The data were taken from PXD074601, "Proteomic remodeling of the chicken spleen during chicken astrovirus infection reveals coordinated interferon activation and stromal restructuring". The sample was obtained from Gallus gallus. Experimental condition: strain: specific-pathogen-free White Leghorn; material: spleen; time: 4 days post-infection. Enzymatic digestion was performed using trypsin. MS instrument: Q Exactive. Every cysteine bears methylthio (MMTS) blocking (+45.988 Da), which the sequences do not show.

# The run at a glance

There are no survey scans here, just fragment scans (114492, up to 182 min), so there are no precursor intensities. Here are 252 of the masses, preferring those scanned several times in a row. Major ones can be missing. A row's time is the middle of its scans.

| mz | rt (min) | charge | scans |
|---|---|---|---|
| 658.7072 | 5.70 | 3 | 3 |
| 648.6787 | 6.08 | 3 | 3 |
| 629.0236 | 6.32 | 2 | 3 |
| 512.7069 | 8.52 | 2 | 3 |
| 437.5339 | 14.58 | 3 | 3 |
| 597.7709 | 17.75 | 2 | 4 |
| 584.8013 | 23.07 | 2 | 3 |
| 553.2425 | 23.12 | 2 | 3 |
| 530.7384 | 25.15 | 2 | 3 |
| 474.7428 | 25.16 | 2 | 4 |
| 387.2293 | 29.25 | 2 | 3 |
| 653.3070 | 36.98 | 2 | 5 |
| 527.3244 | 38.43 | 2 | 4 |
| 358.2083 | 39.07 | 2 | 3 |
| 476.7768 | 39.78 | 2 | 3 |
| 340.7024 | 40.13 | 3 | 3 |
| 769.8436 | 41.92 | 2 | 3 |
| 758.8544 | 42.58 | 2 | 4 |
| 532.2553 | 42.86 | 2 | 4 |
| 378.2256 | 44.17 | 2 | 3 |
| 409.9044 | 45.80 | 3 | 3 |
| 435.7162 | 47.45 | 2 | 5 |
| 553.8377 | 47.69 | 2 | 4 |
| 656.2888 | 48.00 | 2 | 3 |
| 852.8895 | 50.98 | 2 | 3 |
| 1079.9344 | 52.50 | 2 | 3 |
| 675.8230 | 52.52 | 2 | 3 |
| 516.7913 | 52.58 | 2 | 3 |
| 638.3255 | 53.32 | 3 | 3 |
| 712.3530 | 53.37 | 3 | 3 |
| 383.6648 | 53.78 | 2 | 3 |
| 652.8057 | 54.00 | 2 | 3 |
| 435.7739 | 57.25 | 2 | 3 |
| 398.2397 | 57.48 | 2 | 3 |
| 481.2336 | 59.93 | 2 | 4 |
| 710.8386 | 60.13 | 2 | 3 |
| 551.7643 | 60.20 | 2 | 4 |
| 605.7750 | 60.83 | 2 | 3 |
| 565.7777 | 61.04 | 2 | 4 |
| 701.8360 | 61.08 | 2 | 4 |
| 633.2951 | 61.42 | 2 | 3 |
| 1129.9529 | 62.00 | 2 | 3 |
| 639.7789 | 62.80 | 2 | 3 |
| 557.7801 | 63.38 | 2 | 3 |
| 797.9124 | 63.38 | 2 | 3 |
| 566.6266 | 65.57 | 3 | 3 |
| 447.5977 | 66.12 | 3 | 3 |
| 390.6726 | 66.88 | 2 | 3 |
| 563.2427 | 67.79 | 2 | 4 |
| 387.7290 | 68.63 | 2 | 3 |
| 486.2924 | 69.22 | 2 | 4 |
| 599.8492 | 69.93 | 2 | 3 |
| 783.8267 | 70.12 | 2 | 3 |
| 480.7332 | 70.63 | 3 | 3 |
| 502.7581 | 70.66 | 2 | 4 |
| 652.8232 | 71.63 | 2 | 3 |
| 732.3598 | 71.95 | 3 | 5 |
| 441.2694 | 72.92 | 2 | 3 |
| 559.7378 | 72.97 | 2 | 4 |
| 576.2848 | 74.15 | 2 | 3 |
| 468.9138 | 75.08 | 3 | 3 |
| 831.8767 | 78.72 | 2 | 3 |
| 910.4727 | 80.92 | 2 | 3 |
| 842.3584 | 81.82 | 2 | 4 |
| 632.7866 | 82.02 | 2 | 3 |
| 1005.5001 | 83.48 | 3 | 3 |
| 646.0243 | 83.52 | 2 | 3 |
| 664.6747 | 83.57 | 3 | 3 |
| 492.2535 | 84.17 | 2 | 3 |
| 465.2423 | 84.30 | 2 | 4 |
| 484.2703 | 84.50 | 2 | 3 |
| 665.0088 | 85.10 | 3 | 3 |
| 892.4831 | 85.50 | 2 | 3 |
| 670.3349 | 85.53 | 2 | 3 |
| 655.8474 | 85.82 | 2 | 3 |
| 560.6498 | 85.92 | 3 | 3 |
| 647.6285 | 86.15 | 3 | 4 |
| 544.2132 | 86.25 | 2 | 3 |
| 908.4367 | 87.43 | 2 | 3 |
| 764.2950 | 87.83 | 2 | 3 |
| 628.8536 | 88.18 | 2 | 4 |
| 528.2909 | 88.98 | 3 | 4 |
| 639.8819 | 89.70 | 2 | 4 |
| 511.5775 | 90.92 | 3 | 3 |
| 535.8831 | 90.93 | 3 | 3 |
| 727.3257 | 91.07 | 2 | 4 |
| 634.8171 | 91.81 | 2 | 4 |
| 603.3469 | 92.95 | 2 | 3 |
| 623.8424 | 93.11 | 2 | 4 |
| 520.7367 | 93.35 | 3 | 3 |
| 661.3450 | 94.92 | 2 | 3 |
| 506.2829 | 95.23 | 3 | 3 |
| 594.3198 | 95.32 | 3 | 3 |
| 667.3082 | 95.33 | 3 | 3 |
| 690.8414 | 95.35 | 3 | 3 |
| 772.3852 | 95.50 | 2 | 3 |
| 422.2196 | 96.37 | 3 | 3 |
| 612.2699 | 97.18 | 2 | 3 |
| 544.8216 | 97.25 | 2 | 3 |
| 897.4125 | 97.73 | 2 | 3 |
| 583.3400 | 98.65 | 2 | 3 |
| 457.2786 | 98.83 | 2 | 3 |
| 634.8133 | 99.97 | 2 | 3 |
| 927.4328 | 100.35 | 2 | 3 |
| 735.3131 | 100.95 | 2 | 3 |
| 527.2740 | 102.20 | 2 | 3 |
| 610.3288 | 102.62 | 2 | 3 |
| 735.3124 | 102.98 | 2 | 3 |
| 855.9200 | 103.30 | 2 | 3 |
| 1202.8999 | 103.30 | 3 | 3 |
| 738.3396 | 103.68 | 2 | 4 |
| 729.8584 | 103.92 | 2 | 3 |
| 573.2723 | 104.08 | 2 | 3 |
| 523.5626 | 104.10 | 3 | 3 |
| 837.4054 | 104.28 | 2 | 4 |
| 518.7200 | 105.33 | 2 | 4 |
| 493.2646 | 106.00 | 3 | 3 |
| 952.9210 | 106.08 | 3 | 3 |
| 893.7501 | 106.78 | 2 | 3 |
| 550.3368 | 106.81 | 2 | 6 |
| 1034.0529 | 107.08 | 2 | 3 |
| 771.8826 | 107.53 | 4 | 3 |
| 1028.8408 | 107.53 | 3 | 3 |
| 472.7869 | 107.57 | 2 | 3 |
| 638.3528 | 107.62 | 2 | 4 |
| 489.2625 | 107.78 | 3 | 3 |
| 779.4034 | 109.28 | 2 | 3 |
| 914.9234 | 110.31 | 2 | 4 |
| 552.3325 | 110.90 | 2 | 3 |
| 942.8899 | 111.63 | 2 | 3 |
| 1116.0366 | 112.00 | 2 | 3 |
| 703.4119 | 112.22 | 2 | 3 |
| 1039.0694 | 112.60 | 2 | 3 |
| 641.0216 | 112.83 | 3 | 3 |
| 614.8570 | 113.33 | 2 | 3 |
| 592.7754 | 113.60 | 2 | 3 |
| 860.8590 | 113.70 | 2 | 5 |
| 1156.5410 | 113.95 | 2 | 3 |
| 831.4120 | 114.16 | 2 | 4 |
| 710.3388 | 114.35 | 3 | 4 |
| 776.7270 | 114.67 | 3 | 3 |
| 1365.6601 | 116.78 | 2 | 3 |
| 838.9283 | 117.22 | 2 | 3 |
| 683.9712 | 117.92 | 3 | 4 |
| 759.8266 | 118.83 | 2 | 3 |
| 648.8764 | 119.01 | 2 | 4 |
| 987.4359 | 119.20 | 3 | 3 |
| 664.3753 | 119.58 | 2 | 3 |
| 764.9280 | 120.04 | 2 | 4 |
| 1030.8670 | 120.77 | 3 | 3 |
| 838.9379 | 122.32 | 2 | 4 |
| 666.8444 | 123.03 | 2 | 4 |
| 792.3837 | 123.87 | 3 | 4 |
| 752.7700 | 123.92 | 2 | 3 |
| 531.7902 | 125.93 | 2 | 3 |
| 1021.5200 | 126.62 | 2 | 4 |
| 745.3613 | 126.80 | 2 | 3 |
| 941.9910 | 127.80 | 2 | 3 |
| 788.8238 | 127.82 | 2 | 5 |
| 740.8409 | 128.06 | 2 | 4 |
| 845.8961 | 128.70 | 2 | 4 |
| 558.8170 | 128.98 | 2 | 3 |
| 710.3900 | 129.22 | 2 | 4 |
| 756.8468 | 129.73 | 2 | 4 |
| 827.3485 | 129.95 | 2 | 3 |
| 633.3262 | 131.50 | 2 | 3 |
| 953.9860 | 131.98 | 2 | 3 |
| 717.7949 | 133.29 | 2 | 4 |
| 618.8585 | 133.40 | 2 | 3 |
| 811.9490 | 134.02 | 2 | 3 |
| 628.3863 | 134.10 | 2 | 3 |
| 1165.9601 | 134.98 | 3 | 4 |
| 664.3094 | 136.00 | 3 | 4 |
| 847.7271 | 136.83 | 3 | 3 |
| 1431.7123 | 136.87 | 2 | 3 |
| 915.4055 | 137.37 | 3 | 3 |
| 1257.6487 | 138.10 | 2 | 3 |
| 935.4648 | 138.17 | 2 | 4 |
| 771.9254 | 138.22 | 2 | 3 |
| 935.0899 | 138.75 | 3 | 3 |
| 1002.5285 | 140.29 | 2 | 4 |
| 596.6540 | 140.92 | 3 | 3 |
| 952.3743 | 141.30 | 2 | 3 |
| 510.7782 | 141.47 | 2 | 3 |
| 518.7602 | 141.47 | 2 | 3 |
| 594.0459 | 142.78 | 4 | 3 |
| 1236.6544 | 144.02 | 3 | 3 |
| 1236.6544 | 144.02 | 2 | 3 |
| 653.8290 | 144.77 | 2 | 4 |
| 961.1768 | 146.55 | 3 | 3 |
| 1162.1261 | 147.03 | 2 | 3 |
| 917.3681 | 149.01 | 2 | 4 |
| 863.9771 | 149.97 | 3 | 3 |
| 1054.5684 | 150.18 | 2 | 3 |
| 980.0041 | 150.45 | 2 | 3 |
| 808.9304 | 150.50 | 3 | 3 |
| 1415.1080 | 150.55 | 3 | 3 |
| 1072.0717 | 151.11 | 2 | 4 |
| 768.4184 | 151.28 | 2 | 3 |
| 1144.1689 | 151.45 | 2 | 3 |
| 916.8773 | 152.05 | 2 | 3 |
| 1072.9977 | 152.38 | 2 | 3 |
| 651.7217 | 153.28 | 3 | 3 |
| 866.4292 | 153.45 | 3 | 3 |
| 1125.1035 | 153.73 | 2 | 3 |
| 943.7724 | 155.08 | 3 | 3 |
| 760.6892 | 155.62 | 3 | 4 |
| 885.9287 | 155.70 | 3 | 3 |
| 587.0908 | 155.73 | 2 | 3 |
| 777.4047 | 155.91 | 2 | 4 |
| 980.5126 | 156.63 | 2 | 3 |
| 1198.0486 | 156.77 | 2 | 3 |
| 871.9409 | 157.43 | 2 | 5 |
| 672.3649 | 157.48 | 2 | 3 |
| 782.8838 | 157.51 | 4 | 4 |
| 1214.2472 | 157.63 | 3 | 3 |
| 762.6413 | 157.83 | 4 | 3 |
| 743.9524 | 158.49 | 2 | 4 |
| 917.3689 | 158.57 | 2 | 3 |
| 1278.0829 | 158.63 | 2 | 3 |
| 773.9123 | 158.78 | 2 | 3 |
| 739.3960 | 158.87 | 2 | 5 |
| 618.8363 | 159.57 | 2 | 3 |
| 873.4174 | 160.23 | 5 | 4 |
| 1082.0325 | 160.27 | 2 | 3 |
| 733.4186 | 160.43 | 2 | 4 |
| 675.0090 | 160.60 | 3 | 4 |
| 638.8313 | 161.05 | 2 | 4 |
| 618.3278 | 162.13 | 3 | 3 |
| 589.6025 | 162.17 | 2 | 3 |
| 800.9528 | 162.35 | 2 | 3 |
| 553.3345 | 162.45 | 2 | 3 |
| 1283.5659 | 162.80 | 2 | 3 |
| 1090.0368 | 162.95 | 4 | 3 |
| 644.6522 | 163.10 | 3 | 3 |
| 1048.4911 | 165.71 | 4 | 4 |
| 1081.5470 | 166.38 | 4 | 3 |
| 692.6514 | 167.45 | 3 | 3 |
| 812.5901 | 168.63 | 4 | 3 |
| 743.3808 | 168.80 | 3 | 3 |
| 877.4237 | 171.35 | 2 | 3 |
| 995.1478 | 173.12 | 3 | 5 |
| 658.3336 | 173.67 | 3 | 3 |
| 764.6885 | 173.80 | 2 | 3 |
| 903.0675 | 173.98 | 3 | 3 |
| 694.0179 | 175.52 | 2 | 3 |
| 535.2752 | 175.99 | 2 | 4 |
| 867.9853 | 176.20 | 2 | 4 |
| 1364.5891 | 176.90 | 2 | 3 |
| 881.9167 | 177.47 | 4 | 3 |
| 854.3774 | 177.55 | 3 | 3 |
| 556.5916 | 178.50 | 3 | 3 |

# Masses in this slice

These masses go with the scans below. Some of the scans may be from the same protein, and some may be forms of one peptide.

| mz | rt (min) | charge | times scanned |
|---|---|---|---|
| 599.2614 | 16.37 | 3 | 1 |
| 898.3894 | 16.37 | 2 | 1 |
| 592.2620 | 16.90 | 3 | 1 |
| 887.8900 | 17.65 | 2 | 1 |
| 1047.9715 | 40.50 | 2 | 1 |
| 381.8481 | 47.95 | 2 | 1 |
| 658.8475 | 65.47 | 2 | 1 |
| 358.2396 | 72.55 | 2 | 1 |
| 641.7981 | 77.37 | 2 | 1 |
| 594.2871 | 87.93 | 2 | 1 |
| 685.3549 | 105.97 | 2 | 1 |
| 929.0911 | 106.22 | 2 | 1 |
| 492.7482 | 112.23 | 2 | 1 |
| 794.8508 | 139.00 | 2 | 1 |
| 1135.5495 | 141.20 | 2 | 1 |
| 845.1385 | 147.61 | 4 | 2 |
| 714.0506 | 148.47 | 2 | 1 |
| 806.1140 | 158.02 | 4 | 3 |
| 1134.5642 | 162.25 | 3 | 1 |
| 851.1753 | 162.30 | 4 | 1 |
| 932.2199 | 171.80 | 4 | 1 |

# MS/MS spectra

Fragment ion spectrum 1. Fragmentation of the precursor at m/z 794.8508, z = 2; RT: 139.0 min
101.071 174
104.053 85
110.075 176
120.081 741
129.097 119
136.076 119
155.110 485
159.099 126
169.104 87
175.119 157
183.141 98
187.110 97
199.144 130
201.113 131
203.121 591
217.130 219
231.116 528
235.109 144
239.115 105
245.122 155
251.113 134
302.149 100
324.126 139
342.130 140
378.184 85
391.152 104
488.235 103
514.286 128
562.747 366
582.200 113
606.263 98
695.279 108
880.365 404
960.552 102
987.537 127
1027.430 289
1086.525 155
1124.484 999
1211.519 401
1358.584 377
Top hit: VMFSPFGQIEECR
Chance of being right: 99%
Source protein: CUGBP Elav-like family member 1 (CELF1, Q5F3T7) (or a close relative)
Peak annotations: imm. Q 101.071, imm. M 104.053, imm. F 120.081, y1 175.119, a2 203.121, b2 231.116, FS internal 235.109, PFG internal 302.149, b3 378.184, y9²⁺ 562.747, y4 582.200, y10²⁺ 606.263, y5 695.279, y7 880.365, y8 1027.430, y9 1124.484, y10 1211.519, y11 1358.584

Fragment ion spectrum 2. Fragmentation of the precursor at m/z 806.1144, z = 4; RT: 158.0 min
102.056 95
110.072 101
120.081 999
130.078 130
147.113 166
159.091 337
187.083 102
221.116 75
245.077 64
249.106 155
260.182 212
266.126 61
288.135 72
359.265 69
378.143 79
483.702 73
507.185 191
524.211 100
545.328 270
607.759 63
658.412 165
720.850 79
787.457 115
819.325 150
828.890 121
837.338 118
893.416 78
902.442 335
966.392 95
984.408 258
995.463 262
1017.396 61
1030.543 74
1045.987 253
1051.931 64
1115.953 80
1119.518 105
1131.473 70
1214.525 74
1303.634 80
Top hit: QHEEPESFFTWFTDHSDAGADELGEVIK
Chance of being right: 99%
Source protein: Protein SET (RCJMB04_8c13, Q5F3R9)
Peak annotations: imm. E 102.056, imm. H 110.072, imm. F 120.081, y1 147.113, imm. W 159.091, DE internal 245.077, b2 266.126, TW internal 288.135, y3 359.265, b3-NH3 378.143, b8-H2O²⁺ 483.702, b4-NH3 507.185, b4 524.211, y5 545.328, b10-H2O²⁺ 607.759, y6 658.412, y14²⁺ 720.850, y7 787.457, b7-H2O 819.325, y16²⁺ 828.890, b7 837.338, y17-H2O²⁺ 893.416, b8-H2O 966.392, b8 984.408, y18²⁺ 995.463, y10 1030.543, y19²⁺ 1045.987, b17-H2O²⁺ 1051.931, b19-H2O²⁺ 1115.953, y20²⁺ 1119.518, b9 1131.473, y13 1303.634

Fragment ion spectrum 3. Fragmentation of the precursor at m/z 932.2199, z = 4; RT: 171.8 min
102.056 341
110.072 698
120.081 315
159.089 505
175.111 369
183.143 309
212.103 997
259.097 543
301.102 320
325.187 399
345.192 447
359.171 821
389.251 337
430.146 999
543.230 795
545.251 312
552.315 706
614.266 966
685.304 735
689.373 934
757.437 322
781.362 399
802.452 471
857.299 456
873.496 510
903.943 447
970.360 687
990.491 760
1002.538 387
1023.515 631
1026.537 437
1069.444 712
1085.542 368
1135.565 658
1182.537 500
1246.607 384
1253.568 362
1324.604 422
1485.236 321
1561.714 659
Top hit: IPNFWVTTFVNHPQVSALLGEEDEEALHYLTR
Chance of being right: 90%
Source protein: Protein SET (RCJMB04_8c13, Q5F3R9)
Peak annotations: imm. E 102.056, imm. H 110.072, imm. F 120.081, imm. W 159.089, PN internal 212.103, b3 325.187, y5²⁺ 345.192, PNF internal 359.171, y3 389.251, PNFW internal 545.251, y4 552.315, y5 689.373, y13²⁺ 781.362, y6 802.452, y7 873.496, y26³⁺ 990.491, y8 1002.538, y27³⁺ 1023.515, b18²⁺ 1026.537, y28³⁺ 1085.542, y20²⁺ 1135.565, y10 1246.607, y26²⁺ 1485.236, y13 1561.714

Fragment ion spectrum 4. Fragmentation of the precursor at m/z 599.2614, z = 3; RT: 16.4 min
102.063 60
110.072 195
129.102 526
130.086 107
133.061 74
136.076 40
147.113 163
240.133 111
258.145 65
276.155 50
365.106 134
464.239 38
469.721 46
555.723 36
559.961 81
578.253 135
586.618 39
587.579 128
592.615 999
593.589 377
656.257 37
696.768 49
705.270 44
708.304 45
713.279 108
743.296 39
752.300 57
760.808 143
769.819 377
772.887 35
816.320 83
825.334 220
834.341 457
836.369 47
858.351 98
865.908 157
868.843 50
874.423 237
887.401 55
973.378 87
Top hit: KELNSNHDGADETSEK + a sodium ion in place of a proton (+21.982 Da) (site open)
Chance of being right: 90%
Source protein: Protein SET (RCJMB04_8c13, Q5F3R9)
Peak annotations: imm. H 110.072, y1-H2O 129.102, y1-NH3 130.086, y1 147.113, b2-H2O 240.133, b2 258.145, y2 276.155, y4 464.239, y10²⁺ 555.723, precursor-NH3³⁺ 593.589, y12²⁺ 656.257, y6 708.304, y13²⁺ 713.279, b14-NH3²⁺ 752.300, b14²⁺ 760.808, y14²⁺ 769.819, b15²⁺ 825.334, y15²⁺ 834.341, y8 836.369, y9 973.378

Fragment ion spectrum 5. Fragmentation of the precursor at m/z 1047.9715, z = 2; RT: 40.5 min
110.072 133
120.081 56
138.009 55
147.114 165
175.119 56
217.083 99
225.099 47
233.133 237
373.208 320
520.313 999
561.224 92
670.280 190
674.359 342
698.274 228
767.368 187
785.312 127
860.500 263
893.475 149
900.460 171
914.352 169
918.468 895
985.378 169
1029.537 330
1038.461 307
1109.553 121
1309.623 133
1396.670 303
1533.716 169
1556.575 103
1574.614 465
Top hit: no reliable match

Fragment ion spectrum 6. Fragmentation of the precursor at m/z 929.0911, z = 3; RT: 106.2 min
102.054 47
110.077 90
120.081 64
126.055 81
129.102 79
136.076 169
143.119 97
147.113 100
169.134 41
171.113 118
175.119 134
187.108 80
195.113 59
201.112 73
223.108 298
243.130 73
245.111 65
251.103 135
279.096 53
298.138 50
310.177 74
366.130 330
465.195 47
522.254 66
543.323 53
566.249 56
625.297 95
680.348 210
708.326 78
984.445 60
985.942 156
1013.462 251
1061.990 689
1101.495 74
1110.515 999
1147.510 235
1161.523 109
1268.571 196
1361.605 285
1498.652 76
Top hit: SYDVTPPPITESHPYYEEIYNDR
Chance of being right: 99%
Source protein: Phosphoglycerate mutase (BPGM, A0A8V0YSE8)
Peak annotations: imm. E 102.054, imm. Y 136.076, y1 175.119, PP internal 195.113, a2 223.108, b2 251.103, YD internal 279.096, b3 366.130, b4 465.195, b5 566.249, y5 680.348, y16²⁺ 1013.462, y17²⁺ 1061.990, y8 1101.495, y18²⁺ 1110.515, y10 1361.605, y11 1498.652

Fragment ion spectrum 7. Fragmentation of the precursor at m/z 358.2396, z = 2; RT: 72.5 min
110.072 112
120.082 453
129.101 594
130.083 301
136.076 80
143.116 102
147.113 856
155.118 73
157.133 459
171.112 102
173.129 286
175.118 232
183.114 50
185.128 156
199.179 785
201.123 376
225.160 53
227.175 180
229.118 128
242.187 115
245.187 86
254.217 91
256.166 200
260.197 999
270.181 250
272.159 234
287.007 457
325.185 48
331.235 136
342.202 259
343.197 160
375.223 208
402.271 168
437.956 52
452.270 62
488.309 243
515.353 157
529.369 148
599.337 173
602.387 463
Top hit: SLIAALK
Chance of being right: 90%
Source protein: Rho GTPase-activating protein 26 (ARHGAP26, Q5ZMW5)
Peak annotations: y1-H2O 129.101, y1 147.113, a2 173.129, b2-H2O 183.114, b2 201.123, y2-H2O 242.187, IAA internal 256.166, y2 260.197, y3 331.235, y4 402.271, y5 515.353

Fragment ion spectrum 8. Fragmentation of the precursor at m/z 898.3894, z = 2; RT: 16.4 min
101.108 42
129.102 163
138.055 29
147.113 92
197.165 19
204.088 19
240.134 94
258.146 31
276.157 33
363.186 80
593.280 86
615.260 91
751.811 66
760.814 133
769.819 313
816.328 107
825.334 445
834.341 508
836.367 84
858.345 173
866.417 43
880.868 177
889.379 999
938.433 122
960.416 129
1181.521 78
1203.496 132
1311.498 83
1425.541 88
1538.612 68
Same neutral mass as scan 4, at another charge and at about the same time. A modification may sit on another residue here, which would move the fragments between the two sites. Shared peaks include scan 4's b2, b14²⁺, b15²⁺, y1, y2, y14²⁺ and y15²⁺.
Top hit: KELNSNHDGADETSEK with a sodium ion in place of a proton (+21.982 Da) (unlocalised)
Chance of being right: 90%
Source protein: Protein SET (RCJMB04_8c13, Q5F3R9)
Peak annotations: a1 101.108, y1-H2O 129.102, y1 147.113, b2-H2O 240.134, b2 258.146, y2 276.157, y3 363.186, y5 593.280, b14-H2O²⁺ 751.811, b14²⁺ 760.814, y14²⁺ 769.819, b15-H2O²⁺ 816.328, b15²⁺ 825.334, y15²⁺ 834.341, y8 858.345, precursor-H2O²⁺ 889.379, b8 938.433, b11 1203.496, y12 1311.498, y13 1425.541

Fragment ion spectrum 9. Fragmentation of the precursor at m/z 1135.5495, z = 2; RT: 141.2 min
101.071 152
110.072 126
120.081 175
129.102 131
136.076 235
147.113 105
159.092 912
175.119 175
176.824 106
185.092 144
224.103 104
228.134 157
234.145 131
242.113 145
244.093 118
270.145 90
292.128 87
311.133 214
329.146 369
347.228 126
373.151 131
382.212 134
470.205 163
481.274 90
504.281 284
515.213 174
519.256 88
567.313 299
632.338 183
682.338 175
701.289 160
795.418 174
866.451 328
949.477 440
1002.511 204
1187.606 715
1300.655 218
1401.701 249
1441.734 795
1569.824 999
Top hit: ADWPSGSPATISYAALDGYLSK
Chance of being right: 99%
Source protein: YKT6 v-SNARE homolog (S. cerevisiae) (YKT6, A0A1D5PH43)
Peak annotations: y1-H2O 129.102, imm. Y 136.076, y1 147.113, imm. W 159.092, PS internal 185.092, PSG-H2O internal 224.103, y2 234.145, PSG internal 242.113, PAT internal 270.145, PSGS internal 329.146, y3 347.228, b3 373.151, b4 470.205, y5 567.313, y6 682.338, b7 701.289, y7 795.418, y8 866.451, y19²⁺ 949.477, y11 1187.606, y12 1300.655, y13 1401.701, y15 1569.824

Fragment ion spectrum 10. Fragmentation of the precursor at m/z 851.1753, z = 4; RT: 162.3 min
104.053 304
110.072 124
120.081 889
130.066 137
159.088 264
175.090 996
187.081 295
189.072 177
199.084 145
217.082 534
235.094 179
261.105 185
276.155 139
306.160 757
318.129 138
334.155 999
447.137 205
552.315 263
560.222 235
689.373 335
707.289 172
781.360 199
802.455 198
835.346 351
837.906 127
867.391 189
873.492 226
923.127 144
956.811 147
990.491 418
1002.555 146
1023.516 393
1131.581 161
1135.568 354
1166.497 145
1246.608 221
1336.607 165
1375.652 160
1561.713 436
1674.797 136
Against scan 3, the neutral mass is about 324.18 Da lighter. Recurring here: that scan's y6, y7, y10, y13, y13²⁺, y20²⁺, y26³⁺ and y27³⁺.
Top hit: FWVTTFVNHPQVSALLGEEDEEALHYLTR
Chance of being right: 99%
Source protein: Protein SET (RCJMB04_8c13, Q5F3R9)
Peak annotations: imm. H 110.072, imm. F 120.081, a2 306.160, b2 334.155, y4 552.315, y5 689.373, y13²⁺ 781.360, y6 802.455, y14²⁺ 837.906, y7 873.492, y24³⁺ 923.127, y25³⁺ 956.811, y26³⁺ 990.491, y27³⁺ 1023.516, y9 1131.581, y20²⁺ 1135.568, y10 1246.608, y11 1375.652, y13 1561.713, y14 1674.797

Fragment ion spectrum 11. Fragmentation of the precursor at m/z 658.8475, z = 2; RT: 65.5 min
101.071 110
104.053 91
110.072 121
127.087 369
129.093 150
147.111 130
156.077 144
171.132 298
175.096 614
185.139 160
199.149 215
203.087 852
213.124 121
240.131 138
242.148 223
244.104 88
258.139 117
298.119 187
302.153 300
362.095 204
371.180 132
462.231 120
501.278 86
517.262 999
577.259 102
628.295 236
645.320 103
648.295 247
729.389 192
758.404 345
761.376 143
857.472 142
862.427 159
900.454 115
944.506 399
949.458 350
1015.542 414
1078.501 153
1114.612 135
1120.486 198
Top hit: AMVASVLQPSGEK
Chance of being right: 99%
Source protein: Protein HTATIP2 (HTATIP2, A0A1L1RLC7)
Peak annotations: imm. Q 101.071, imm. M 104.053, y1 147.111, b2 203.087, LQ internal 242.148, b3 302.153, y5 517.262, y6-NH3 628.295, y6 645.320, y7 758.404, y8 857.472, y9 944.506, y10 1015.542, y11 1114.612

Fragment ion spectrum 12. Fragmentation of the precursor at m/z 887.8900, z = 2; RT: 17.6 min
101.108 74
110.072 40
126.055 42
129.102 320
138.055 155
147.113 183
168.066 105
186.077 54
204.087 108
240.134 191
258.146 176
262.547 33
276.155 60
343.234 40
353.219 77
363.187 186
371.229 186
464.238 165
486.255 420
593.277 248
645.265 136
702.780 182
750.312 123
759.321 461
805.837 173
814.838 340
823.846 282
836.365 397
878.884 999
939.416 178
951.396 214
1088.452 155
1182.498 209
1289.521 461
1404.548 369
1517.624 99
Against scan 4, the neutral mass is about 21.00 Da lighter. Recurring here: that scan's b2, y1, y2, y4 and y8. Shifted by that mass, divided by the ion's charge: scan 4's b14²⁺ to 750.312, b15²⁺ to 814.838, y13²⁺ to 702.780, y14²⁺ to 759.321, y15²⁺ to 823.846.
Top hit: KELN[+0.9840]SNHDGADETSEK
Chance of being right: 99%
Source protein: Protein SET (RCJMB04_8c13, Q5F3R9)
Peak annotations: a1 101.108, imm. H 110.072, y1-H2O 129.102, y1 147.113, b2-H2O 240.134, b2 258.146, y2 276.155, a3 343.234, b3-H2O 353.219, y3 363.187, b3 371.229, y4 464.238, b4 486.255, y5 593.277, y12²⁺ 645.265, y13²⁺ 702.780, b14²⁺ 750.312, y14²⁺ 759.321, b15-H2O²⁺ 805.837, b15²⁺ 814.838, y15²⁺ 823.846, y8 836.365, precursor-H2O²⁺ 878.884, b8 939.416, y9 951.396, y10 1088.452, b11 1182.498, y12 1289.521, y13 1404.548, y14 1517.624

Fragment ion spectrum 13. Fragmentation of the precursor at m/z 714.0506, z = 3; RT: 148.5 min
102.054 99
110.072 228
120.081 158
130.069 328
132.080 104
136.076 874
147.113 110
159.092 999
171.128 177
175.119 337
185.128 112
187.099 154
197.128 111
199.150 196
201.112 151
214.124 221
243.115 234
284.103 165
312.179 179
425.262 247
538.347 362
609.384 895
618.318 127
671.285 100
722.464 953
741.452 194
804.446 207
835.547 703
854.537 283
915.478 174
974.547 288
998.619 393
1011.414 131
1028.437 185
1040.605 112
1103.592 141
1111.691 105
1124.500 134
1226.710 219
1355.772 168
Top hit: WNQNQLEDLYLIALIHR picked at isotope +1
Chance of being right: 99%
Source protein: m7GpppX diphosphatase (DCPS, A0A8V0ZXK0)
Peak annotations: imm. E 102.054, imm. H 110.072, imm. Y 136.076, imm. W 159.092, y1 175.119, IA internal 185.128, b2-NH3 284.103, y2 312.179, y3 425.262, y4 538.347, y5 609.384, b5 671.285, y6 722.464, y7 835.547, y8 998.619, b8-NH3 1011.414, b8 1028.437, y9 1111.691, b9-NH3 1124.500, y10 1226.710, y11 1355.772

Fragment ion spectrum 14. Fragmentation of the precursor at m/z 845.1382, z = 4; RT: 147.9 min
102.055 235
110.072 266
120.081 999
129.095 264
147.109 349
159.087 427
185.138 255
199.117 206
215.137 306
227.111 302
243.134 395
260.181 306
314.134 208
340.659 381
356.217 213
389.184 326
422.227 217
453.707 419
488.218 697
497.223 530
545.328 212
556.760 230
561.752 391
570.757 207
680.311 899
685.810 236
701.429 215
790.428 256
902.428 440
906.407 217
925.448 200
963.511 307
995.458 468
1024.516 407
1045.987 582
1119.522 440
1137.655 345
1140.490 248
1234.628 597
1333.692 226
Against scan 2, this peptide measures about 156.10 Da heavier. The peaks in common include scan 2's y5, y18²⁺, y19²⁺ and y20²⁺. Moved by the same mass: that scan's b2 to 422.227 (b3 here), b4 to 680.311 (b5 here).
Top hit: RQHEEPESFFTWFTDHSDAGADELGEVIK
Chance of being right: 90%
Source protein: Protein SET (RCJMB04_8c13, Q5F3R9)
Peak annotations: imm. E 102.055, imm. H 110.072, imm. F 120.081, EL-CO internal 215.137, EL internal 243.134, PES internal 314.134, b5²⁺ 340.659, b6²⁺ 389.184, b3 422.227, b7²⁺ 453.707, b8-H2O²⁺ 488.218, b8²⁺ 497.223, y5 545.328, b9-H2O²⁺ 561.752, b9²⁺ 570.757, b5 680.311, b11-H2O²⁺ 685.810, y17²⁺ 902.428, b7 906.407, y18²⁺ 995.458, y19²⁺ 1045.987, y20²⁺ 1119.522

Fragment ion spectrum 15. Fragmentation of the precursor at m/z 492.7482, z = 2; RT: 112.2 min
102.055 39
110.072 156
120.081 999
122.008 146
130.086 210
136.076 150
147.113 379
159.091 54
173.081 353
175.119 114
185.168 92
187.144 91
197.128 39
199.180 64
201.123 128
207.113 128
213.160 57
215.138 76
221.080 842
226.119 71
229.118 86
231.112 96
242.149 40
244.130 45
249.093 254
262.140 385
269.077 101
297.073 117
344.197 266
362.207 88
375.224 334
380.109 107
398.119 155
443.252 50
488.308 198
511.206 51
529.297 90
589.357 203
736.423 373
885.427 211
Top hit: VCFTLLDK
Chance of being right: 99%
Source protein: YKT6 v-SNARE homolog (S. cerevisiae) (YKT6, A0A1D5PH43)
Peak annotations: imm. F 120.081, y1-NH3 130.086, y1 147.113, TL-CO internal 187.144, TL-H2O internal 197.128, LD-CO internal 201.123, TL internal 215.138, a2 221.080, LD internal 229.118, y2-H2O 244.130, y2 262.140, CF-CO internal 269.077, CF internal 297.073, FTL-H2O internal 344.197, FTL internal 362.207, y3 375.224, CFT-H2O internal 380.109, CFT internal 398.119, TLLD internal 443.252, y4 488.308, CFTL internal 511.206, y5 589.357, y6 736.423, y7 885.427

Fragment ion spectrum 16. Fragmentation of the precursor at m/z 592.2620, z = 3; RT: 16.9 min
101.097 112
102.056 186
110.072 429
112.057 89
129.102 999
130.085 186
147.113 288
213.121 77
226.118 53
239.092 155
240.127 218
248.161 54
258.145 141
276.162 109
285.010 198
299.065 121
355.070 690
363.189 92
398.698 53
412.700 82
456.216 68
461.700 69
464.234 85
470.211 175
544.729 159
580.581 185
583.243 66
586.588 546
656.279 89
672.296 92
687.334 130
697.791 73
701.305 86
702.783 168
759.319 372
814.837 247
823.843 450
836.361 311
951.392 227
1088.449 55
Same neutral mass as scan 12, at another charge. A modification may sit on another residue here, which would move the fragments between the two sites. The peaks in common include that scan's y3, y4, y8, y9, y10, y13²⁺, y14²⁺ and y15²⁺.
Top hit: KELNSN[+0.9840]HDGADETSEK
Chance of being right: 55%
Other possibilities: KELN[+0.9840]SNHDGADETSEK, 40%
The peaks do not settle the modification site.
Source protein: Protein SET (RCJMB04_8c13, Q5F3R9)
Peak annotations for the leading candidate: imm. E 102.056, imm. H 110.072, y1-H2O 129.102, y1-NH3 130.085, y1 147.113, b2 258.145, y3 363.189, b7²⁺ 412.700, b8-NH3²⁺ 461.700, y4 464.234, b8²⁺ 470.211, y10²⁺ 544.729, b11-NH3²⁺ 583.243, precursor-NH3³⁺ 586.588, b12²⁺ 656.279, b6 687.334, b13-H2O²⁺ 697.791, y13²⁺ 702.783, y14²⁺ 759.319, b15²⁺ 814.837, y15²⁺ 823.843, y8 836.361, y9 951.392, y10 1088.449

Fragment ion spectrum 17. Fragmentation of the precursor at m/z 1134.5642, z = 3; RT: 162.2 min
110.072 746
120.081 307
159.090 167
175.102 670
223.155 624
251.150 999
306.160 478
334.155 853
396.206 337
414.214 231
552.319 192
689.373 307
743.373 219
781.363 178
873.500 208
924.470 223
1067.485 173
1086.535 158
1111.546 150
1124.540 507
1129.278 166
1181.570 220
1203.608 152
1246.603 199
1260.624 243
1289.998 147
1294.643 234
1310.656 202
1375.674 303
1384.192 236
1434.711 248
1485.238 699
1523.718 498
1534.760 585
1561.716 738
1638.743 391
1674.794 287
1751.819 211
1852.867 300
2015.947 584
The same neutral mass as scan 10, in a different charge state and at about the same time. The peaks in common include that scan's b2, y4, y5, y7, y10, y13, y13²⁺ and y14.
Top hit: FWVTTFVNHPQVSALLGEEDEEALHYLTR
Chance of being right: 90%
Source protein: Protein SET (RCJMB04_8c13, Q5F3R9)
Peak annotations: imm. H 110.072, imm. F 120.081, imm. W 159.090, LH-CO internal 223.155, LH internal 251.150, a2 306.160, b2 334.155, LHY internal 414.214, y4 552.319, y5 689.373, y13²⁺ 781.363, y7 873.500, y10 1246.603, y23²⁺ 1310.656, y24²⁺ 1384.192, y25²⁺ 1434.711, y26²⁺ 1485.238, y27²⁺ 1534.760, y13 1561.716, y14 1674.794

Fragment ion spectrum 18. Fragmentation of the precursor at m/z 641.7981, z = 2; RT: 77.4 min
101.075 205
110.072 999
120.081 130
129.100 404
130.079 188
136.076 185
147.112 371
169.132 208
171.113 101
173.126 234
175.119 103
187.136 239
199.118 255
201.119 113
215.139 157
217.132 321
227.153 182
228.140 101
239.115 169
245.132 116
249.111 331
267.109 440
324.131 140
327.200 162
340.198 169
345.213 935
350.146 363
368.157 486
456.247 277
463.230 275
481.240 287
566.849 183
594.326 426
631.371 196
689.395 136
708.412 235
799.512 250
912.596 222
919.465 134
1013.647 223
Top hit: TLCPEGAYQVR
Chance of being right: 40%
Source protein: Calpain-15 (CAPN15, A0A8V0Z4B9), if the peptide is right
Peak annotations: imm. Y 136.076, y1 175.119, b2 215.139, y8 919.465

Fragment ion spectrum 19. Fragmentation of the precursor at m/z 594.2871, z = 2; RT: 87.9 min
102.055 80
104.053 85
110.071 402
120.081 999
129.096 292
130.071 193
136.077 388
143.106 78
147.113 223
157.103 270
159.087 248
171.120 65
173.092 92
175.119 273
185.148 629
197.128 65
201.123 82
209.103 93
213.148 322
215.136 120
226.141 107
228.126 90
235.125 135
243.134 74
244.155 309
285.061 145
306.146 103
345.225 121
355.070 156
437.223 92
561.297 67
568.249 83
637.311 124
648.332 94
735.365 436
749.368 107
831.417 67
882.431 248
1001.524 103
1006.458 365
Top hit: TGFFSSTDLGR
Chance of being right: 99%
Source protein: Activating signal cointegrator 1 complex subunit 3 (ascc3, F1NTD6)
Peak annotations: imm. F 120.081, y1 175.119, b3 306.146, y3 345.225, y5 561.297, y6 648.332, y7 735.365, y8 882.431

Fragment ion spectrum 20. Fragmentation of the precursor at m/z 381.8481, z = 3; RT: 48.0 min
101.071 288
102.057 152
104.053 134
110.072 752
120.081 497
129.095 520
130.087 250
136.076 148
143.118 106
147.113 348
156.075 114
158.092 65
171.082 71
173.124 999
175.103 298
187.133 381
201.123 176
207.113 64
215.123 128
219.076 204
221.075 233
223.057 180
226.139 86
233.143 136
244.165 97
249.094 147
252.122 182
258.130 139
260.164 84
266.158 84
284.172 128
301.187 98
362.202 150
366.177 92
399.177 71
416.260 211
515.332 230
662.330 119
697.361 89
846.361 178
Top hit: TVPCGNELHK
Chance of being right: 99%
Source protein: RAB31, member RAS oncogene family (RAB31, A0A8V0X962)
Peak annotations: imm. H 110.072, y1-NH3 130.087, y1 147.113, b2 201.123, y2 284.172, y6 697.361, y7 846.361

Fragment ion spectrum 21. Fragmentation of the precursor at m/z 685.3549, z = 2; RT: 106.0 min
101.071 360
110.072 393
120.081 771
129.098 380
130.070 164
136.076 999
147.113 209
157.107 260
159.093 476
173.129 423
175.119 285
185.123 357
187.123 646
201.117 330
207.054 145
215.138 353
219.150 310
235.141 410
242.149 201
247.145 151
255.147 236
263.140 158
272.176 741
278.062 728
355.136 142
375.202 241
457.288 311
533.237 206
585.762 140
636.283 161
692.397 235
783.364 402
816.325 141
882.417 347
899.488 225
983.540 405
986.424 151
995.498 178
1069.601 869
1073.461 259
Top hit: VFQIVFGDESTK
Chance of being right: 99%
Source protein: Matrix AAA peptidase interacting protein 1 (MAIP1, A0A8V0ZXE8)
Peak annotations: imm. Q 101.071, imm. F 120.081, y1 147.113, a2 219.150, b2 247.145, b3 375.202, y6 636.283, y7 783.364, y8 882.417, y9 995.498

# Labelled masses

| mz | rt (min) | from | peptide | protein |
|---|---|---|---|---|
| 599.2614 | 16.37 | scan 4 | KELNSNHDGADETSEK with a sodium ion in place of a proton (+21.982 Da); the site is not settled | Protein SET (Q5F3R9) |
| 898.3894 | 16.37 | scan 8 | KELNSNHDGADETSEK, carrying a sodium ion in place of a proton (+21.982 Da) at an undetermined site | Protein SET (Q5F3R9) |
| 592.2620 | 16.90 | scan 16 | KELNSN[+0.9840]HDGADETSEK (site uncertain) | Protein SET (Q5F3R9) |
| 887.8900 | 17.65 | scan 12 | KELN[+0.9840]SNHDGADETSEK | Protein SET (Q5F3R9) |
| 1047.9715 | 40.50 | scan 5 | no label | - |
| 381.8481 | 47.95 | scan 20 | TVPCGNELHK | RAB31 |
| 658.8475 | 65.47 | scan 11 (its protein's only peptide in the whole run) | AMVASVLQPSGEK | HTATIP2 (rests on one peptide) |
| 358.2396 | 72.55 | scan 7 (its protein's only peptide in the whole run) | SLIAALK | ARHGAP26 (rests on one peptide) |
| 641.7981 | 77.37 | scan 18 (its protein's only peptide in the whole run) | TLCPEGAYQVR (only a guess) | CAPN15, if the peptide is right (rests on one peptide) |
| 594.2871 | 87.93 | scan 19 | TGFFSSTDLGR | ascc3 |
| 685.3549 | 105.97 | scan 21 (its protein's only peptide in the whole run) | VFQIVFGDESTK | MAIP1 (rests on one peptide) |
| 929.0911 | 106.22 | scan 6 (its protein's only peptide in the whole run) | SYDVTPPPITESHPYYEEIYNDR | BPGM (rests on one peptide) |
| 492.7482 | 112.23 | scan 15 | VCFTLLDK | YKT6 |
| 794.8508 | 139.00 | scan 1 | VMFSPFGQIEECR | CELF1 (or a close relative) |
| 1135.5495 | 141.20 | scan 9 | ADWPSGSPATISYAALDGYLSK | YKT6 |
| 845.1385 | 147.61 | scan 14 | RQHEEPESFFTWFTDHSDAGADELGEVIK | Protein SET (Q5F3R9) |
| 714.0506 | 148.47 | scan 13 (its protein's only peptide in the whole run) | WNQNQLEDLYLIALIHR picked at isotope +1 | DCPS (rests on one peptide) |
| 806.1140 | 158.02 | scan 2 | QHEEPESFFTWFTDHSDAGADELGEVIK | Protein SET (Q5F3R9) |
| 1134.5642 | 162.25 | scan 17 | FWVTTFVNHPQVSALLGEEDEEALHYLTR | Protein SET (Q5F3R9) |
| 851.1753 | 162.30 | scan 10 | FWVTTFVNHPQVSALLGEEDEEALHYLTR | Protein SET (Q5F3R9) |
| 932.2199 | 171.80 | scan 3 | IPNFWVTTFVNHPQVSALLGEEDEEALHYLTR | Protein SET (Q5F3R9) |

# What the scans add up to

- Scans 2, 3, 4, 8, 10, 12, 14, 16 and 17: 5 peptides of Protein SET (RCJMB04_8c13, Q5F3R9). These scans cover residues 11-26, 78-109 and 181-209 of its 277 residues.
- Scans 9 and 15: 2 peptides of YKT6 v-SNARE homolog (S. cerevisiae) (YKT6, A0A1D5PH43). These scans cover residues 89-96 and 108-129 of its 198 residues.